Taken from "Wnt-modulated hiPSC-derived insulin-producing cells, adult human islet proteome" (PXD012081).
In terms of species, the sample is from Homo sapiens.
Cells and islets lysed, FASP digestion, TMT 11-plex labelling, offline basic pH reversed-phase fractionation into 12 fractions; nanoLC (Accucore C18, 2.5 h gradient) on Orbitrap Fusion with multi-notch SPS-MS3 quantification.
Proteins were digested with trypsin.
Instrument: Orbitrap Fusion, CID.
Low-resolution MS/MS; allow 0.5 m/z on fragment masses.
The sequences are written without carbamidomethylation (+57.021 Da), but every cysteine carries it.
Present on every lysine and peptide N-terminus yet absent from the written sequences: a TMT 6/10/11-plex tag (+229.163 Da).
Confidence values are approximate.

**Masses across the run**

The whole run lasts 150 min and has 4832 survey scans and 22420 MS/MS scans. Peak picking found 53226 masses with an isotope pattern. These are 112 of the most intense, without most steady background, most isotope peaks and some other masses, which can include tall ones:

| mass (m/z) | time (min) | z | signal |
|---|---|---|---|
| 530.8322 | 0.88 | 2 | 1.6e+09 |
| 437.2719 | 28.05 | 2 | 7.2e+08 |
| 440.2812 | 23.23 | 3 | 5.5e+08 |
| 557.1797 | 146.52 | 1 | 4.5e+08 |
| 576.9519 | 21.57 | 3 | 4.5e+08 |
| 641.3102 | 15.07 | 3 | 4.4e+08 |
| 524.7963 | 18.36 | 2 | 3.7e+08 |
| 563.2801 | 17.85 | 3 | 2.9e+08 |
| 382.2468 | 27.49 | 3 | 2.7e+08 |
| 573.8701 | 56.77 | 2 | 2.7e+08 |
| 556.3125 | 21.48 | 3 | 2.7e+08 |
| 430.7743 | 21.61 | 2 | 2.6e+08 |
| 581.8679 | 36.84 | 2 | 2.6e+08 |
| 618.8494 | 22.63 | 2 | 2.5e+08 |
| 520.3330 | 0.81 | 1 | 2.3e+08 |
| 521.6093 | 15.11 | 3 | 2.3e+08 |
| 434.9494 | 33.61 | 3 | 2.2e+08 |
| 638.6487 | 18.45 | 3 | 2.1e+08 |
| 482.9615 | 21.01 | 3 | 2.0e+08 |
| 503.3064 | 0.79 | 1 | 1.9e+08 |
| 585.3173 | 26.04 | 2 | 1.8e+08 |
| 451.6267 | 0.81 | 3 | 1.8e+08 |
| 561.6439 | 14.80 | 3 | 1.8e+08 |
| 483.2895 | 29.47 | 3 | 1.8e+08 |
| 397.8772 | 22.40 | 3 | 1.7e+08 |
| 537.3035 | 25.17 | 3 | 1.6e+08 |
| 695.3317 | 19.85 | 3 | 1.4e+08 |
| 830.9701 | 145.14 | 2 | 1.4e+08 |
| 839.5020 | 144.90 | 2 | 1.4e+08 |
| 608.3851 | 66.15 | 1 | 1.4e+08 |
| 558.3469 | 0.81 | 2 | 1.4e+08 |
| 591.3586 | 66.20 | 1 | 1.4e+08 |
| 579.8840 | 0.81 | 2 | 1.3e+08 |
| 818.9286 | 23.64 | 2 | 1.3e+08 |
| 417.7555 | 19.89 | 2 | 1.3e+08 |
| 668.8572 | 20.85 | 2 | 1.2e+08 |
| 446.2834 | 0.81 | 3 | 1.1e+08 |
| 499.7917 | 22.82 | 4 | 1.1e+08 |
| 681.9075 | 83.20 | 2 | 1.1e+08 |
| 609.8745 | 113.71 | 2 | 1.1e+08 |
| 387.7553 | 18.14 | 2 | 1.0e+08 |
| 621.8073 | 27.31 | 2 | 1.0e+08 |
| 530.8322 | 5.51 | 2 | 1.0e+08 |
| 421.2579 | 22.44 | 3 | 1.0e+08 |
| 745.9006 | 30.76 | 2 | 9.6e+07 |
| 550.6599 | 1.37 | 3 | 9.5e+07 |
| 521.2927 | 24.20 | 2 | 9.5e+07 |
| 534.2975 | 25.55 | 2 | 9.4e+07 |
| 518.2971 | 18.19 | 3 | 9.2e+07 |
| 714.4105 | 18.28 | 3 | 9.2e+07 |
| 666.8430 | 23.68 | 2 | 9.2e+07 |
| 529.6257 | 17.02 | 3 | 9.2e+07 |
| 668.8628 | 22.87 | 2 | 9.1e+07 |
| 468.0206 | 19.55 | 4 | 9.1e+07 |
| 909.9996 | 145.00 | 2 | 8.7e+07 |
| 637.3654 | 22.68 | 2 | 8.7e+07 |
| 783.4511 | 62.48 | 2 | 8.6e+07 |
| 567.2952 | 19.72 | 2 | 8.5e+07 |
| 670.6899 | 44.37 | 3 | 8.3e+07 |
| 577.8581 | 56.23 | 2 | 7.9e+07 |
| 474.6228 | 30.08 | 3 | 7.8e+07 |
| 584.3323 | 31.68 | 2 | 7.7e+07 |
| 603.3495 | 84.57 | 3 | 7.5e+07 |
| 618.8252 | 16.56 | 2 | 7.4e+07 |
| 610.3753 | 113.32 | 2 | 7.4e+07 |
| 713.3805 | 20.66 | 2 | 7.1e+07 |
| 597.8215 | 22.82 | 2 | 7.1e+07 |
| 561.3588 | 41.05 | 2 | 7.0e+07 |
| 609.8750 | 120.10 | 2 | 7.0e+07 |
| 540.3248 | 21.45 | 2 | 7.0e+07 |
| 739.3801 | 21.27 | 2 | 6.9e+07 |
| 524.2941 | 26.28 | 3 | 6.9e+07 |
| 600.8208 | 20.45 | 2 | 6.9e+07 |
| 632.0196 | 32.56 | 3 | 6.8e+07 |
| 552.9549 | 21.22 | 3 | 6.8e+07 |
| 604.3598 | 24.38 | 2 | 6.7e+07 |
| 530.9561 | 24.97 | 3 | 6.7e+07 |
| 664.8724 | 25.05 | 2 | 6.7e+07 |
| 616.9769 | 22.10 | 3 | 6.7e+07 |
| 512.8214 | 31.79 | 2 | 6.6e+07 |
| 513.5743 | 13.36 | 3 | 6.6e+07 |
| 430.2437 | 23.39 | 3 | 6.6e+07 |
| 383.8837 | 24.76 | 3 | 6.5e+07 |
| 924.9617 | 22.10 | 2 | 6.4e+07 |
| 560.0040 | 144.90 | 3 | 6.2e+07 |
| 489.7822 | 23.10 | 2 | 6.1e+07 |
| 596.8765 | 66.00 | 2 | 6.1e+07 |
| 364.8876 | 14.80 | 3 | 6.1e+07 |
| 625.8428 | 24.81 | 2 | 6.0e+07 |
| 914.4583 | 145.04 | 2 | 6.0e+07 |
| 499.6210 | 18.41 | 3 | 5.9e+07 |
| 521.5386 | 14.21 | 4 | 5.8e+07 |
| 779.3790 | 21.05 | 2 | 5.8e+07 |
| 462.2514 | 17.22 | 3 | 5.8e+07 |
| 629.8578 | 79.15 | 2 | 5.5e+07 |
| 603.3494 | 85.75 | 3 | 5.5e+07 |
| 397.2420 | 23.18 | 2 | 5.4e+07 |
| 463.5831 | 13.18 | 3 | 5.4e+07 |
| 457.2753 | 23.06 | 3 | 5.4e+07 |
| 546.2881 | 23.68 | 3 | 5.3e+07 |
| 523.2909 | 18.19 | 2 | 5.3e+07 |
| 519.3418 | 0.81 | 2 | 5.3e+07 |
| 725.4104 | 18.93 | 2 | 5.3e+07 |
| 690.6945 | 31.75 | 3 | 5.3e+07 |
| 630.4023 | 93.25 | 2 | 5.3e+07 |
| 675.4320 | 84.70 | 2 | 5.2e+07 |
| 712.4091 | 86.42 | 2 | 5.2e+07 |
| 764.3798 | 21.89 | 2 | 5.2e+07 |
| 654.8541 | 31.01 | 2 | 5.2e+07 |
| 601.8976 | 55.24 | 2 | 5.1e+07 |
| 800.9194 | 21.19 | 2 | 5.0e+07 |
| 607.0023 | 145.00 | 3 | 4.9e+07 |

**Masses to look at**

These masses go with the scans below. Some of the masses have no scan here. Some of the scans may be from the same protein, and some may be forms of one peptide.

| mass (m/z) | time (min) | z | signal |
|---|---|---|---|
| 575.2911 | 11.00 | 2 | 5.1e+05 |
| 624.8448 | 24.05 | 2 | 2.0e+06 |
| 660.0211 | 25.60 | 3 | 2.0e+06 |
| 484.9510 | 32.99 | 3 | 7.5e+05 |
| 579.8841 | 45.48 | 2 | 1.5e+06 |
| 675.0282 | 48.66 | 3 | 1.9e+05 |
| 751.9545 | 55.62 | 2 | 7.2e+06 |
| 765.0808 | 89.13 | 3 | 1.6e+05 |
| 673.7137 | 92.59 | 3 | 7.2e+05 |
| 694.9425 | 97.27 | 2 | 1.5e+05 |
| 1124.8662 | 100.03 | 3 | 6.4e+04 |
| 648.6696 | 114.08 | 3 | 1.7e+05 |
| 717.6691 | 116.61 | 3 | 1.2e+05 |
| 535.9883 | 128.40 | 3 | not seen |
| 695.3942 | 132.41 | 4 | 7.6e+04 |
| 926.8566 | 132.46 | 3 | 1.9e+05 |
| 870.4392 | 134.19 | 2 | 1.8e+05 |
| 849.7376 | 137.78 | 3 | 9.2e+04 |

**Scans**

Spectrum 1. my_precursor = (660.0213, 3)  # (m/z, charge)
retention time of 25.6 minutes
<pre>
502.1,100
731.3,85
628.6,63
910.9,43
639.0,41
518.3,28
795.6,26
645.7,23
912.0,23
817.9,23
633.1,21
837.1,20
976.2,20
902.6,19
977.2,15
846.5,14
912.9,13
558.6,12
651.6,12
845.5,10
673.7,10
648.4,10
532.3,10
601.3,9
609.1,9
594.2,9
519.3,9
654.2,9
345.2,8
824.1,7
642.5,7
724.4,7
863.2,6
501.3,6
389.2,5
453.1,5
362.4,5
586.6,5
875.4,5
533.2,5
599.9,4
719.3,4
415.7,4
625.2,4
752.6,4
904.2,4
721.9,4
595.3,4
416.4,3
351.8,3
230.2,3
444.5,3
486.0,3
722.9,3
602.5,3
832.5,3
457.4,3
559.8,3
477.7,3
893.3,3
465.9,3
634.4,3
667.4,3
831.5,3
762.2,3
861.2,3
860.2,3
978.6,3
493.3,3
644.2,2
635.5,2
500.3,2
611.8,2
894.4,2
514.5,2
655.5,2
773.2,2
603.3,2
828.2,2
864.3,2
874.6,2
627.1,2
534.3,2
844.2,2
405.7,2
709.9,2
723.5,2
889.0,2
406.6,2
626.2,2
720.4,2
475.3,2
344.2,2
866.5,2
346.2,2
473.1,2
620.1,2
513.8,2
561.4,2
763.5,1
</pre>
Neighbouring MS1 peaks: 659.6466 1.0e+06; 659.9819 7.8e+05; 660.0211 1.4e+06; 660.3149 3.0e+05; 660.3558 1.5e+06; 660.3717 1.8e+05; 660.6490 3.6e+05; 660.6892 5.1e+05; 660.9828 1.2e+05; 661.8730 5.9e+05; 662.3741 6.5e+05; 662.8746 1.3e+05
ID: DKQGDITEDETIR
Confidence: 99%
Also possible: -
Source protein: Vacuolar protein-sorting-associated protein 36 (VPS36, Q86VN1)
Fragment matches: 518.3 -> y4, 633.1 -> y5, 762.2 -> y6, 863.2 -> y7, 976.2 -> y8, 639.0 -> y11²⁺, 817.9 -> y12²⁺, 345.2 -> b1, 502.1 -> b5²⁺, 558.6 -> b6²⁺, 609.1 -> b7²⁺, 673.7 -> b8²⁺, 731.3 -> b9²⁺, 795.6 -> b10²⁺, 845.5 -> b11²⁺, 902.6 -> b12²⁺, 654.2 -> precursor-H2O³⁺, 519.3 -> y4 isotope, 864.3 -> y7 isotope, 977.2 -> y8 isotope

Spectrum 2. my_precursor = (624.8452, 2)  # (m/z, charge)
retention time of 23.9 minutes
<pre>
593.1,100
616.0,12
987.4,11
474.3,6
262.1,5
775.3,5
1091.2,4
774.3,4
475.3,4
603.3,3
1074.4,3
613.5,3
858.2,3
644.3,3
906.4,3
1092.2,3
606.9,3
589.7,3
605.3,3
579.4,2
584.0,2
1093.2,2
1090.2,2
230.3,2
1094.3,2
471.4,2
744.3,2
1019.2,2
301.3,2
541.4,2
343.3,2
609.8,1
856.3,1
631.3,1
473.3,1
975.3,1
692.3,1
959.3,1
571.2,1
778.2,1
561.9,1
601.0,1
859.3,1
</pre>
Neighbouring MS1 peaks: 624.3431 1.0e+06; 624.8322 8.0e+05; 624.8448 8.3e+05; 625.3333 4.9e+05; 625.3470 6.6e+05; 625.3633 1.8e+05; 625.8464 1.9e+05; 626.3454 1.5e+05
ID: VM[+15.9949]EPLTASR
Confidence: 90%
Also possible: -
Source protein: Suppressor of SWI4 1 homolog (PPAN, Q9NQ55)
Fragment matches: 262.1 -> y2, 644.3 -> y6, 605.3 -> b3, 987.4 -> b7, 1074.4 -> b8, 616.0 -> precursor-H2O²⁺

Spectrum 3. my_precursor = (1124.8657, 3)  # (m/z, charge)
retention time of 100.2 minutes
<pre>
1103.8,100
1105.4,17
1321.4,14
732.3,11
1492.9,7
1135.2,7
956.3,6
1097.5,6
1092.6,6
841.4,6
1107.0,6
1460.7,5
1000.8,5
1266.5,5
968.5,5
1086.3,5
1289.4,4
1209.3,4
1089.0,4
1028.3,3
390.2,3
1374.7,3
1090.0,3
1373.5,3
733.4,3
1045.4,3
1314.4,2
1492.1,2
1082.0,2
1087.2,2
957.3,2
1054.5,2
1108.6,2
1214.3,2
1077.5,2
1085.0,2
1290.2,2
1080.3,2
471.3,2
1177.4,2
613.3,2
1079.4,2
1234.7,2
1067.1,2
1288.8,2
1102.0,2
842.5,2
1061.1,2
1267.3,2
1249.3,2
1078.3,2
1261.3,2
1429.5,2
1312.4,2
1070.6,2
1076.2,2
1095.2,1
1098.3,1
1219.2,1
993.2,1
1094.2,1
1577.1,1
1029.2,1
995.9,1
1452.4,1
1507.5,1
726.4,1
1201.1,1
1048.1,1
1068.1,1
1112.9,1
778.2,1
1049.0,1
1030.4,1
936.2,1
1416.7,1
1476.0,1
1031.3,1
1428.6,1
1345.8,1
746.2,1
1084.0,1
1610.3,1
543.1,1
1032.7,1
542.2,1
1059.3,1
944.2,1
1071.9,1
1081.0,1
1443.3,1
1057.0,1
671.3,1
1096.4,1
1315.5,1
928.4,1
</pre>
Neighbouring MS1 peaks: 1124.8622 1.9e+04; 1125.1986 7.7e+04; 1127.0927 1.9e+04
ID: LQAALDDEEAGGRPAM[+15.9949]EPGN[+0.9840]GSLDLGGDSAGR
Confidence: 40%
Also possible: anything else 60%
Source protein: Heterogeneous nuclear ribonucleoprotein U (HNRNPU, Q00839), if the peptide is right
Fragment matches: 390.2 -> y4, 732.3 -> y8, 1373.5 -> y15, 1209.3 -> y25²⁺, 1266.5 -> y26²⁺, 841.4 -> b6, 956.3 -> b7, 1077.5 -> b19²⁺, 1321.4 -> b24²⁺, 1492.1 -> b28²⁺, 733.4 -> y8 isotope, 842.5 -> b6 isotope, 957.3 -> b7 isotope, 1374.7 -> y15 isotope

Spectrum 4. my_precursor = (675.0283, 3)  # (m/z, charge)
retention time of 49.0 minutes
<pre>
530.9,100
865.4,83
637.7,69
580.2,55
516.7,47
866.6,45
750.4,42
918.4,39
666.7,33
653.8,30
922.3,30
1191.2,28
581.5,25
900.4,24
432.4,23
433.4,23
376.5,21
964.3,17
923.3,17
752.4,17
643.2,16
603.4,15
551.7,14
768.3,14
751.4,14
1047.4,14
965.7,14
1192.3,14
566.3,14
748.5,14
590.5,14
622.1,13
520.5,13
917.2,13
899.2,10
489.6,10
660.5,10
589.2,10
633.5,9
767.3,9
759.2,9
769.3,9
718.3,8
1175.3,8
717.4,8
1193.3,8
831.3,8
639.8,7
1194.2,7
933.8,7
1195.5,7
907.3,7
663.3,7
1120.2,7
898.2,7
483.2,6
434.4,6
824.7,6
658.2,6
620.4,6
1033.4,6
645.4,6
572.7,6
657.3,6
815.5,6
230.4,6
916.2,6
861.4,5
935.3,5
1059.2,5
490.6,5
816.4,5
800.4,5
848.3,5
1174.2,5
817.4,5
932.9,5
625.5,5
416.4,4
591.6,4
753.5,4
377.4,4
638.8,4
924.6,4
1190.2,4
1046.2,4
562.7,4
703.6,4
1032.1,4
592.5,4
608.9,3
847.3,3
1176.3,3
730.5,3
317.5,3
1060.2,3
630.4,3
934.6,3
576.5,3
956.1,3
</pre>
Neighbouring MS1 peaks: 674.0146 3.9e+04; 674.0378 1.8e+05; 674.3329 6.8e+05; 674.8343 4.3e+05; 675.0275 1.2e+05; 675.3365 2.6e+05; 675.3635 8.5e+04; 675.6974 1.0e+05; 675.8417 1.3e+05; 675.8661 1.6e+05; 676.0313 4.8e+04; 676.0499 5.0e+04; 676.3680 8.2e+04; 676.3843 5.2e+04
ID: YSNSALGHVN[+0.9840]CTIK
Confidence: 98%
Also possible: -
Source protein: Reticulon-4 (RTN4, Q9NQC3)
Fragment matches: 590.5 -> y3, 750.4 -> y4, 964.3 -> y6, 551.7 -> y7²⁺, 752.4 -> b5, 922.3 -> b7, 637.7 -> b10²⁺, 717.4 -> b11²⁺, 768.3 -> b12²⁺, 566.3 -> a3, 580.2 -> y8²⁺ or b9²⁺, 865.4 -> y5 or b6, 591.6 -> y3 isotope, 751.4 -> y4 isotope, 753.5 -> b5 isotope, 923.3 -> b7 isotope

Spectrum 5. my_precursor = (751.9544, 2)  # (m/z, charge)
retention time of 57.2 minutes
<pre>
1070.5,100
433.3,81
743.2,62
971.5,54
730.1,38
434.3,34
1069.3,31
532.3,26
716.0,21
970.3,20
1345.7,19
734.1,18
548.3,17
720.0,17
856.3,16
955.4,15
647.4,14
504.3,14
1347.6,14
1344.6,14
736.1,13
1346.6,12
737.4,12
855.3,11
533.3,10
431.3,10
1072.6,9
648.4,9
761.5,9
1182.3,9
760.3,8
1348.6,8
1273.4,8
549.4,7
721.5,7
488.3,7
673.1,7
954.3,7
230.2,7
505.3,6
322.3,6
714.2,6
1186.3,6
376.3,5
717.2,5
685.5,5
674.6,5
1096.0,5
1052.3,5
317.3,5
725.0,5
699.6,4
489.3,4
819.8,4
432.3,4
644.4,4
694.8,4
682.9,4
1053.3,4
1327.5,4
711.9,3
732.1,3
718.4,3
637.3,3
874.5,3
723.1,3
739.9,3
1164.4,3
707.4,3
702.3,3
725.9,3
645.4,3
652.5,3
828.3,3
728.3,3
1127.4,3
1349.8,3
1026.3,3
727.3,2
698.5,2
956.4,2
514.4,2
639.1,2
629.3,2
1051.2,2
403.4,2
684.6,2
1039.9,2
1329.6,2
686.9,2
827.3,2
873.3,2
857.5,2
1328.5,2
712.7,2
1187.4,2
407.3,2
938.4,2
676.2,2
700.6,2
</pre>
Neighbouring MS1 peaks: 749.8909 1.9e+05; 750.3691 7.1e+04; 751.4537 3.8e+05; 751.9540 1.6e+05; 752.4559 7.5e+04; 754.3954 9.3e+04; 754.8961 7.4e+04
ID: no reliable match

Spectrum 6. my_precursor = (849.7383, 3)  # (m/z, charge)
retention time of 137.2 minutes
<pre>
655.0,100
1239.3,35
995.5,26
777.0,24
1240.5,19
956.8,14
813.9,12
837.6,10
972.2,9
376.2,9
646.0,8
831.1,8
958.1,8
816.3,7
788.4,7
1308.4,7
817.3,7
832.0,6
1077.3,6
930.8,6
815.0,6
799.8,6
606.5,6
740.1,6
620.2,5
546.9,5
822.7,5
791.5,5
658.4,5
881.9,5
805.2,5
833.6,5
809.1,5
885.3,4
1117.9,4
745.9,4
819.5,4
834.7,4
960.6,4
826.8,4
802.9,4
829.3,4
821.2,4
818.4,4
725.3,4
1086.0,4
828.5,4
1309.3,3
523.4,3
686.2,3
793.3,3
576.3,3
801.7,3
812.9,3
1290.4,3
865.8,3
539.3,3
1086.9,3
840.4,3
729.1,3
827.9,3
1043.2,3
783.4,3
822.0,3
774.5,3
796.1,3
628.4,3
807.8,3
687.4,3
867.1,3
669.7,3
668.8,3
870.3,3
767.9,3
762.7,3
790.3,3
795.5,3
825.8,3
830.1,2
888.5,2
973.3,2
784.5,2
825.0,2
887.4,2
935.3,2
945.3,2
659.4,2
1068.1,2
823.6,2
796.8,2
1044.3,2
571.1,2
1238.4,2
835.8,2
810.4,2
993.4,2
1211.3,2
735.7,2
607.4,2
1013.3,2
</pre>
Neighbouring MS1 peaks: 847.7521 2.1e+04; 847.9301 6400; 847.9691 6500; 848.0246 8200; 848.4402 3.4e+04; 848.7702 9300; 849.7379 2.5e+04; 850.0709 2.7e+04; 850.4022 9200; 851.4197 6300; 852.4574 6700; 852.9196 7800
ID: M[+15.9949]CTEDLPFPPAASCDSFK
Confidence: 99%
Also possible: -
Source protein: Phosphatidylserine decarboxylase proenzyme, mitochondrial (PISD, Q9UG56)
Fragment matches: 376.2 -> y1, 725.3 -> y4, 885.3 -> y5, 972.2 -> y6, 1043.2 -> y7, 1308.4 -> y10, 655.0 -> y10²⁺, 777.0 -> y12²⁺, 995.5 -> b6, 1239.3 -> b8, 646.0 -> y10-H2O²⁺ or y10-NH3²⁺, 973.3 -> y6 isotope, 1044.3 -> y7 isotope, 1240.5 -> b8 isotope, 1309.3 -> y10 isotope

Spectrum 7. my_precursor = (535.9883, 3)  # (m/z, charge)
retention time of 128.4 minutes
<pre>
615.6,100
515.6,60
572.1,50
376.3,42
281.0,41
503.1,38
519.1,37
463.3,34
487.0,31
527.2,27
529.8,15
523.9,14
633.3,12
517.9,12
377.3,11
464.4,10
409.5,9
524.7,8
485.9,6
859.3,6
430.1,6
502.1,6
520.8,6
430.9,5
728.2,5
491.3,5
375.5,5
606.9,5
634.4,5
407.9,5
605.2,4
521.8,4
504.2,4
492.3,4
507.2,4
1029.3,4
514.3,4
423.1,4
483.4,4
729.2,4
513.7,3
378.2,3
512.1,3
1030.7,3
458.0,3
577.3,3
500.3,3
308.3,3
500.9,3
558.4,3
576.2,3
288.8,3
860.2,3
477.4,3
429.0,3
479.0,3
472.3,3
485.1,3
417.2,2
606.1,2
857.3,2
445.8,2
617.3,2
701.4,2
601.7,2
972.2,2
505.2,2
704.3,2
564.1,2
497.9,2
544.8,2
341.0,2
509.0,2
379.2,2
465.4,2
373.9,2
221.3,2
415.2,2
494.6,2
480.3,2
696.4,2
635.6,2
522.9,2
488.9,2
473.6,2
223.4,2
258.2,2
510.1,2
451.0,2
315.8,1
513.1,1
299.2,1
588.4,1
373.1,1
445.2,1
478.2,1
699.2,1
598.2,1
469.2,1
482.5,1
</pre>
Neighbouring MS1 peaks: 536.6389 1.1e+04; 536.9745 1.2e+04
ID: QLQEMLGLSK picked at isotope +1
Confidence: 60%
Also possible: ASEETLLGISK 15%; anything else 25%
Source protein: Protein transport protein Sec23A (SEC23A, Q15436), if the peptide is right
Fragment matches (best match): 376.3 -> y1, 463.3 -> y2, 576.2 -> y3, 633.3 -> y4, 487.0 -> b6²⁺, 515.6 -> b7²⁺, 572.1 -> b8²⁺, 615.6 -> b9²⁺, 529.8 -> precursor-H2O³⁺, 377.3 -> y1 isotope, 464.4 -> y2 isotope, 634.4 -> y4 isotope

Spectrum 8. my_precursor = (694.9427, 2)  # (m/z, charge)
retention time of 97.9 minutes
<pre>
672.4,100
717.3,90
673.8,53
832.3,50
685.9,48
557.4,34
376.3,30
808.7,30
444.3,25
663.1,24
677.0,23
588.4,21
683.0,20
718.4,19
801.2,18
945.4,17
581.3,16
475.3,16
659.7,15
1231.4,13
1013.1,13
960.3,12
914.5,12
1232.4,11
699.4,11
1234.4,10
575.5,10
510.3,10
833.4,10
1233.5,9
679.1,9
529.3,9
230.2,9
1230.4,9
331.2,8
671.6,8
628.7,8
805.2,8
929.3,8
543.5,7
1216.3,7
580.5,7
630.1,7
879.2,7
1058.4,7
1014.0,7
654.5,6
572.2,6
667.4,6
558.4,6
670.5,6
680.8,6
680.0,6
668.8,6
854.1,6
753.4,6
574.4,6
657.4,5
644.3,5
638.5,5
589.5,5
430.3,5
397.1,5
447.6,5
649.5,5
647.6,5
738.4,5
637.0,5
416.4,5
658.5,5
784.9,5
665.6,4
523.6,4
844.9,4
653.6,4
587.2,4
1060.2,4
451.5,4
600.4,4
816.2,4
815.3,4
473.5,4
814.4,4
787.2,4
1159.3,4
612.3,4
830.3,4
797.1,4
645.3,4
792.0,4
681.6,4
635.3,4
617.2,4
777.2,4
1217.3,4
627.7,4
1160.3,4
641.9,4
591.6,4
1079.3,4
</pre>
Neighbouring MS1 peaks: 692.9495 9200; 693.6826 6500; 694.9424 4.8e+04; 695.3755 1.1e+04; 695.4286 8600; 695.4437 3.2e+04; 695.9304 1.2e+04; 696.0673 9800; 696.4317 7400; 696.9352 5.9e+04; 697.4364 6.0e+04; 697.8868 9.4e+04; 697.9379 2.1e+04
ID: TLIN[+0.9840]ELVK
Confidence: 99%
Also possible: -
Source protein: Cytoplasmic dynein 1 heavy chain 1 (DYNC1H1, Q14204)
Fragment matches: 376.3 -> y1, 475.3 -> y2, 588.4 -> y3, 717.3 -> y4, 832.3 -> y5, 945.4 -> y6, 331.2 -> b1, 444.3 -> b2, 557.4 -> b3, 672.4 -> b4, 914.5 -> b6, 699.4 -> y4-H2O, 814.4 -> y5-H2O, 416.4 -> a2, 529.3 -> a3, 685.9 -> precursor-H2O²⁺, 558.4 -> b3 isotope, 589.5 -> y3 isotope, 718.4 -> y4 isotope, 833.4 -> y5 isotope

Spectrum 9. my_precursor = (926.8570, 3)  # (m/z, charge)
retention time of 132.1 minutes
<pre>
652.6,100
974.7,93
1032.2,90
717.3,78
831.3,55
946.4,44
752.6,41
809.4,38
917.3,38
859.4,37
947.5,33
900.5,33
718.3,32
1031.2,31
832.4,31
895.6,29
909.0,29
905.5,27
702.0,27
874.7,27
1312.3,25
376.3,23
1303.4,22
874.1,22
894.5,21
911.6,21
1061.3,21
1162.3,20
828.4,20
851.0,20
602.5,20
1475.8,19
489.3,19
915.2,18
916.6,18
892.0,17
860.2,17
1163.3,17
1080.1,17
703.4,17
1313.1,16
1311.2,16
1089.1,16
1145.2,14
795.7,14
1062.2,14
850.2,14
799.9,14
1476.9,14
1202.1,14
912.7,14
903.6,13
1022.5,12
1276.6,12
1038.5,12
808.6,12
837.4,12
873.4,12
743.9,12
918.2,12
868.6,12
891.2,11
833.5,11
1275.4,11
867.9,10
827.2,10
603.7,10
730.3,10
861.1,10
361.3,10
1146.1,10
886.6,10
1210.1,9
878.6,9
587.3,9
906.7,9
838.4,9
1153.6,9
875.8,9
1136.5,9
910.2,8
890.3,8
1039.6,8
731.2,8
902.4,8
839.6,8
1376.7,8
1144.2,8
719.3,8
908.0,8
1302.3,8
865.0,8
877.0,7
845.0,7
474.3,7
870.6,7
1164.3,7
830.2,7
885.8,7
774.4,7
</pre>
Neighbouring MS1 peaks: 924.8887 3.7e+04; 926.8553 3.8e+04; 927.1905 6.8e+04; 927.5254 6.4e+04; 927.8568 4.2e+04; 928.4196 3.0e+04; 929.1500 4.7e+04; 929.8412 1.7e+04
ID: MIQDGKGDVTITN[+0.9840]DGATILK
Confidence: 95%
Also possible: -
Source protein: T-complex protein 1 subunit delta (CCT4, P50991)
Fragment matches: 489.3 -> y2, 703.4 -> y4, 831.3 -> y6, 946.4 -> y7, 1061.3 -> y8, 1162.3 -> y9, 1275.4 -> y10, 1376.7 -> y11, 1475.8 -> y12, 795.7 -> y13²⁺, 1031.2 -> y16²⁺, 717.3 -> b4, 1303.4 -> b8, 652.6 -> b8²⁺, 702.0 -> b9²⁺, 752.6 -> b10²⁺, 809.4 -> b11²⁺, 859.4 -> b12²⁺, 917.3 -> b13²⁺, 974.7 -> b14²⁺, 1038.5 -> b16²⁺, 1202.1 -> b19²⁺, 1144.2 -> y18-H2O²⁺, 908.0 -> b13-H2O²⁺, 1089.1 -> y17²⁺ or b17²⁺, 718.3 -> b4 isotope, 832.4 -> y6 isotope, 947.5 -> y7 isotope, 1062.2 -> y8 isotope, 1163.3 -> y9 isotope, 1476.9 -> y12 isotope

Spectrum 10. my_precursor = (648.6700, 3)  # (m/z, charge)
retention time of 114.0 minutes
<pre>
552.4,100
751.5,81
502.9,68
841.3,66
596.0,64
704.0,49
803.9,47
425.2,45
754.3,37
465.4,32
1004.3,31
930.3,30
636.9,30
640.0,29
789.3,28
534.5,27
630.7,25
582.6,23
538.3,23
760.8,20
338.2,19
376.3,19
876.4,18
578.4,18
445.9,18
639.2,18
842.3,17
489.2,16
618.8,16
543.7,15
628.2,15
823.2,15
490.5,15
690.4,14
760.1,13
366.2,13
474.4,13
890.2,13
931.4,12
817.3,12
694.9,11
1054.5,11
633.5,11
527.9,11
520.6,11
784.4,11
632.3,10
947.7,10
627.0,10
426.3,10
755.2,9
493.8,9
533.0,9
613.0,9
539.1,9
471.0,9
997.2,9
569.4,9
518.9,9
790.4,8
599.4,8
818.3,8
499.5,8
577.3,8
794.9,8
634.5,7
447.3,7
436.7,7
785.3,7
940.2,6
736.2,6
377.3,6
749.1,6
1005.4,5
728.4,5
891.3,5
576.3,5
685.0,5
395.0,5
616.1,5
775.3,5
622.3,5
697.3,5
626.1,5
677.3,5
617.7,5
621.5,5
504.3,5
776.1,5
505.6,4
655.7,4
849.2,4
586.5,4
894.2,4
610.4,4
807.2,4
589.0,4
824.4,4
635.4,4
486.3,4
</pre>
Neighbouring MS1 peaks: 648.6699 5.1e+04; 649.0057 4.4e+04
ID: MISEVTGGVSDTISYR
Confidence: 99%
Also possible: -
Source protein: Allograft inflammatory factor 1-like (AIF1L, Q9BQI0)
Fragment matches: 338.2 -> y2, 425.2 -> y3, 538.3 -> y4, 639.2 -> y5, 754.3 -> y6, 841.3 -> y7, 471.0 -> y8²⁺, 1054.5 -> y10, 527.9 -> y10²⁺, 578.4 -> y11²⁺, 690.4 -> b4, 789.3 -> b5, 890.2 -> b6, 1004.3 -> b8, 502.9 -> b8²⁺, 552.4 -> b9²⁺, 596.0 -> b10²⁺, 704.0 -> b12²⁺, 803.9 -> b14²⁺, 823.2 -> y7-H2O, 751.5 -> b13-H2O²⁺, 426.3 -> y3 isotope, 539.1 -> y4 isotope, 755.2 -> y6 isotope, 790.4 -> b5 isotope, 824.4 -> y7-H2O isotope, 842.3 -> y7 isotope, 891.3 -> b6 isotope, 1005.4 -> b8 isotope

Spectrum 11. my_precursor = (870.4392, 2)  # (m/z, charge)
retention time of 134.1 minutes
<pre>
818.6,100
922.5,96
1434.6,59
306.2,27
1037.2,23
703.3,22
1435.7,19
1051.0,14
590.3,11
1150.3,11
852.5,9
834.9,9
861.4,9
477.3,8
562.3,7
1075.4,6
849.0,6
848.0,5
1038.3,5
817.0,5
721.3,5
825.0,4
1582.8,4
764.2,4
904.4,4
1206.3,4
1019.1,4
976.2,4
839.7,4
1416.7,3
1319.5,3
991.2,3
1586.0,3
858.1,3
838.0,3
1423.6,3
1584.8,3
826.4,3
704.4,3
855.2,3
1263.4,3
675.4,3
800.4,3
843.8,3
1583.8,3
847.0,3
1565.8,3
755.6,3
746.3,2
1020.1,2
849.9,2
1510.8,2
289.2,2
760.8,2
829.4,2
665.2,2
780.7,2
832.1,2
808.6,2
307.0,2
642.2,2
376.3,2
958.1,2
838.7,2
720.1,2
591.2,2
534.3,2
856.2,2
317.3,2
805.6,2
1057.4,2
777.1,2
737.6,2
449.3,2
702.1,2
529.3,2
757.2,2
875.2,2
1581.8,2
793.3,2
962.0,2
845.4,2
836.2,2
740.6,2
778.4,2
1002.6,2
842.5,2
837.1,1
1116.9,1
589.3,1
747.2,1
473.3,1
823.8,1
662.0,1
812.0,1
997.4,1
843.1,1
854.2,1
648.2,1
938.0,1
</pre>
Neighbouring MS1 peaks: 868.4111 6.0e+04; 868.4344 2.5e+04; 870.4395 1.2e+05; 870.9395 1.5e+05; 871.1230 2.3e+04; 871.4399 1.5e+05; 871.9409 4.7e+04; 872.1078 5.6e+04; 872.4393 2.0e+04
ID: SCILN[+0.9840]GTVMLDMR
Confidence: 99%
Also possible: -
Source protein: Isoform 6 of Sodium bicarbonate cotransporter 3 (SLC4A7, Q9Y6M7-6) (or a close relative)
Fragment matches: 306.2 -> y2, 665.2 -> y5, 764.2 -> y6, 922.5 -> y8, 1037.2 -> y9, 1150.3 -> y10, 1423.6 -> y12, 477.3 -> b2, 590.3 -> b3, 703.3 -> b4, 818.6 -> b5, 976.2 -> b7, 1075.4 -> b8, 1319.5 -> b10, 1434.6 -> b11, 1565.8 -> b12, 746.3 -> y6-H2O, 904.4 -> y8-H2O, 800.4 -> b5-H2O, 1416.7 -> b11-H2O, 562.3 -> a3, 675.4 -> a4, 861.4 -> precursor-H2O²⁺, 591.2 -> b3 isotope, 704.4 -> b4 isotope, 1038.3 -> y9 isotope, 1435.7 -> b11 isotope

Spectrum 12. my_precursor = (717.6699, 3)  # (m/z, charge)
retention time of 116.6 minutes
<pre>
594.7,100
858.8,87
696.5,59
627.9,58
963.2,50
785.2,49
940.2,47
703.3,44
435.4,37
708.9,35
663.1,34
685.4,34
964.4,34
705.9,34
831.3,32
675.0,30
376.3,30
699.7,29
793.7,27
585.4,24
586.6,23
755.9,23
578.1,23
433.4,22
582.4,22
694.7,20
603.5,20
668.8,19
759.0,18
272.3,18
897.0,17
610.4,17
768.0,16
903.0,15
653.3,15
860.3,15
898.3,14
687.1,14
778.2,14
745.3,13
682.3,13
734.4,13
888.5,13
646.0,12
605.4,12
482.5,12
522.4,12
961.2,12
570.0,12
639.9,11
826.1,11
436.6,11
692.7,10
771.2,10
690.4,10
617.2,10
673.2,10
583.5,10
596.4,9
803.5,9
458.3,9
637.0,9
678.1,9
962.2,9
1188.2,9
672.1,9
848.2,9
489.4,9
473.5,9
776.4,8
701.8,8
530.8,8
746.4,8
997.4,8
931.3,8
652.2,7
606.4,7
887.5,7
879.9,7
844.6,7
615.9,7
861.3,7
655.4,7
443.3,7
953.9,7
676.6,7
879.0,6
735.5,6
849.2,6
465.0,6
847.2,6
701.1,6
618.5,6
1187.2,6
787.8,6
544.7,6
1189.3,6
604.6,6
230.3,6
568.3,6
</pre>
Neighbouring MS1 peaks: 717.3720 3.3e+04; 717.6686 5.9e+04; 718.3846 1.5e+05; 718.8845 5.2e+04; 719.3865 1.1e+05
ID: EVFENDPETDYFYPR picked at isotope +1
Confidence: 99%
Also possible: -
Source protein: Growth arrest-specific protein 6 (GAS6, Q14393)
Fragment matches: 272.3 -> y2, 435.4 -> y3, 582.4 -> y4, 745.3 -> y5, 860.3 -> y6, 594.7 -> y9²⁺, 708.9 -> y11²⁺, 847.2 -> y13²⁺, 458.3 -> b2, 605.4 -> b3, 734.4 -> b4, 530.8 -> b7²⁺, 646.0 -> b9²⁺, 703.3 -> b10²⁺, 785.2 -> b11²⁺, 858.8 -> b12²⁺, 940.2 -> b13²⁺, 887.5 -> y14-H2O²⁺, 637.0 -> b9-H2O²⁺, 583.5 -> y4 isotope, 735.5 -> b4 isotope, 746.4 -> y5 isotope, 861.3 -> y6 isotope

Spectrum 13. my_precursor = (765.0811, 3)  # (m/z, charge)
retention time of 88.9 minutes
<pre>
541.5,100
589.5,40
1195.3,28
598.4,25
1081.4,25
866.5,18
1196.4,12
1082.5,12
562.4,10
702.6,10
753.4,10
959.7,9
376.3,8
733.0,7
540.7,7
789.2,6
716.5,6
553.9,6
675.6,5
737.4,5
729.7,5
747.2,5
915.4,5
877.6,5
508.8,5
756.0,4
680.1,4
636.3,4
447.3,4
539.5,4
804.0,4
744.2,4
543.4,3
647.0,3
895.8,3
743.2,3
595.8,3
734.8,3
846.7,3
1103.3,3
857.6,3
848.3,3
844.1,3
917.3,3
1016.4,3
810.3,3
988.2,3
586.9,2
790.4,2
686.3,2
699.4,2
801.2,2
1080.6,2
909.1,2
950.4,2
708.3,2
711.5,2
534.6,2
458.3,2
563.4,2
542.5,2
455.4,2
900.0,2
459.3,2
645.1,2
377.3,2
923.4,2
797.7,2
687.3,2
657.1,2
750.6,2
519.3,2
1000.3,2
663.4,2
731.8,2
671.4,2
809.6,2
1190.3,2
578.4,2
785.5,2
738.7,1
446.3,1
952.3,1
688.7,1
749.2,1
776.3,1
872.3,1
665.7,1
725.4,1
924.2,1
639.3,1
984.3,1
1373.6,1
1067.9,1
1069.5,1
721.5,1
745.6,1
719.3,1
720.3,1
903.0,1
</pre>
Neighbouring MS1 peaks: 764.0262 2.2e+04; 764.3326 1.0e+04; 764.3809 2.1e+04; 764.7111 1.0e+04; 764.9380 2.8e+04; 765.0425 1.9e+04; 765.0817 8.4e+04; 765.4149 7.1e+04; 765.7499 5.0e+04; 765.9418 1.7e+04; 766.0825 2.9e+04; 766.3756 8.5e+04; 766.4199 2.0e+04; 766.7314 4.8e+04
ID: QTSGLQATSSWQNLDAK
Confidence: 90%
Also possible: -
Source protein: Roundabout homolog 2 (ROBO2, Q9HCK4)
Fragment matches: 376.3 -> y1, 447.3 -> y2, 562.4 -> y3, 675.6 -> y4, 716.5 -> b5, 508.8 -> b8²⁺, 753.4 -> b12²⁺, 866.5 -> b14²⁺, 699.4 -> b5-NH3, 959.7 -> b16²⁺ or y16-H2O²⁺, 377.3 -> y1 isotope, 563.4 -> y3 isotope

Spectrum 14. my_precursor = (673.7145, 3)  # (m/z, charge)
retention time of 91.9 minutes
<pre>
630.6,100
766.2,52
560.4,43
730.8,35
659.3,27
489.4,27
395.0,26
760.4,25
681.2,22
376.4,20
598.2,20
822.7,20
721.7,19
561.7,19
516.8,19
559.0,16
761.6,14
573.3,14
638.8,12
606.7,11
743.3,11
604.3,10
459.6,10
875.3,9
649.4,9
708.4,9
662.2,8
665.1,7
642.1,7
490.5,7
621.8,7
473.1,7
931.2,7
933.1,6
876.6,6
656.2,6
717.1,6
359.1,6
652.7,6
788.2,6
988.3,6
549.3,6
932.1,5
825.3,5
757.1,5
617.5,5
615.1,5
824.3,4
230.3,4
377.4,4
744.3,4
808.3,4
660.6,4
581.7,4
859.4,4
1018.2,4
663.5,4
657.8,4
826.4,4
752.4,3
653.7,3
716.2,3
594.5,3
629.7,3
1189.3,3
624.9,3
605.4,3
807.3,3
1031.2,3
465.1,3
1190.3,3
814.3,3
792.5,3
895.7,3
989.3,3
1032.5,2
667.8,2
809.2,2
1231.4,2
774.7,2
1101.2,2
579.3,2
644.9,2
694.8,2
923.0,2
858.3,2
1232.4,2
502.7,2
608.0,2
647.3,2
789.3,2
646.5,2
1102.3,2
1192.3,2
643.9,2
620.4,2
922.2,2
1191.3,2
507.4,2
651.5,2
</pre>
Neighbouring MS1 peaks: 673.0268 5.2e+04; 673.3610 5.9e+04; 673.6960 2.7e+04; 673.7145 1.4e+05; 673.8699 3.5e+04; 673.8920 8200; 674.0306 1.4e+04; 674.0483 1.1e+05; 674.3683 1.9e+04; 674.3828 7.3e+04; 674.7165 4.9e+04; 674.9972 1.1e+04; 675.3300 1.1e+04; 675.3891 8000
ID: RWTDENIDTVALK
Confidence: 99%
Also possible: -
Source protein: Cytoplasmic dynein 1 heavy chain 1 (DYNC1H1, Q14204)
Fragment matches: 376.4 -> y1, 489.4 -> y2, 560.4 -> y3, 659.3 -> y4, 760.4 -> y5, 875.3 -> y6, 788.2 -> b4, 395.0 -> b4²⁺, 459.6 -> b5²⁺, 573.3 -> b7²⁺, 630.6 -> b8²⁺, 681.2 -> b9²⁺, 730.8 -> b10²⁺, 766.2 -> b11²⁺, 822.7 -> b12²⁺, 377.4 -> y1 isotope, 490.5 -> y2 isotope, 761.6 -> y5 isotope, 789.3 -> b4 isotope

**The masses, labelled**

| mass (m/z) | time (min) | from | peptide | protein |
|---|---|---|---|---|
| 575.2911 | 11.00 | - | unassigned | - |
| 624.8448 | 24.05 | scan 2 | VM[+15.9949]EPLTASR | PPAN |
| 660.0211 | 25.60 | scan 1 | DKQGDITEDETIR | VPS36 |
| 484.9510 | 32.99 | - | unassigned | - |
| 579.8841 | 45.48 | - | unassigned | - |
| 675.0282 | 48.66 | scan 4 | YSNSALGHVN[+0.9840]CTIK | RTN4 |
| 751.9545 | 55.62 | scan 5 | unassigned | - |
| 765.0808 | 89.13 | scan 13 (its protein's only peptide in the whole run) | QTSGLQATSSWQNLDAK | ROBO2 (rests on one peptide) |
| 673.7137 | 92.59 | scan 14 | RWTDENIDTVALK | DYNC1H1 |
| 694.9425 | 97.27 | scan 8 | TLIN[+0.9840]ELVK | DYNC1H1 |
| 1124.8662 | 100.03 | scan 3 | LQAALDDEEAGGRPAM[+15.9949]EPGN[+0.9840]GSLDLGGDSAGR (only a guess) | HNRNPU, if the peptide is right |
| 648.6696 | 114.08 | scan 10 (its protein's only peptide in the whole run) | MISEVTGGVSDTISYR | AIF1L (rests on one peptide) |
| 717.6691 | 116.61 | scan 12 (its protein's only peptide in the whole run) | EVFENDPETDYFYPR picked at isotope +1 | GAS6 (rests on one peptide) |
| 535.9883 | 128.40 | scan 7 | QLQEMLGLSK picked at isotope +1 (uncertain) | SEC23A, if the peptide is right |
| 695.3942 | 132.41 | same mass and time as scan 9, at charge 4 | MIQDGKGDVTITN[+0.9840]DGATILK | CCT4 |
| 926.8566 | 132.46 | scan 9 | MIQDGKGDVTITN[+0.9840]DGATILK | CCT4 |
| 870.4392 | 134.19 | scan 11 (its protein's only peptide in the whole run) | SCILN[+0.9840]GTVMLDMR | SLC4A7 (or a close relative) (rests on one peptide) |
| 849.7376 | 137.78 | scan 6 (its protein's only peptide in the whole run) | M[+15.9949]CTEDLPFPPAASCDSFK | PISD (rests on one peptide) |

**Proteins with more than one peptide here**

- Scans 8 and 14: 2 peptides of Cytoplasmic dynein 1 heavy chain 1 (DYNC1H1, Q14204). These scans cover residues 2844-2856 and 4450-4457 of its 4646 residues.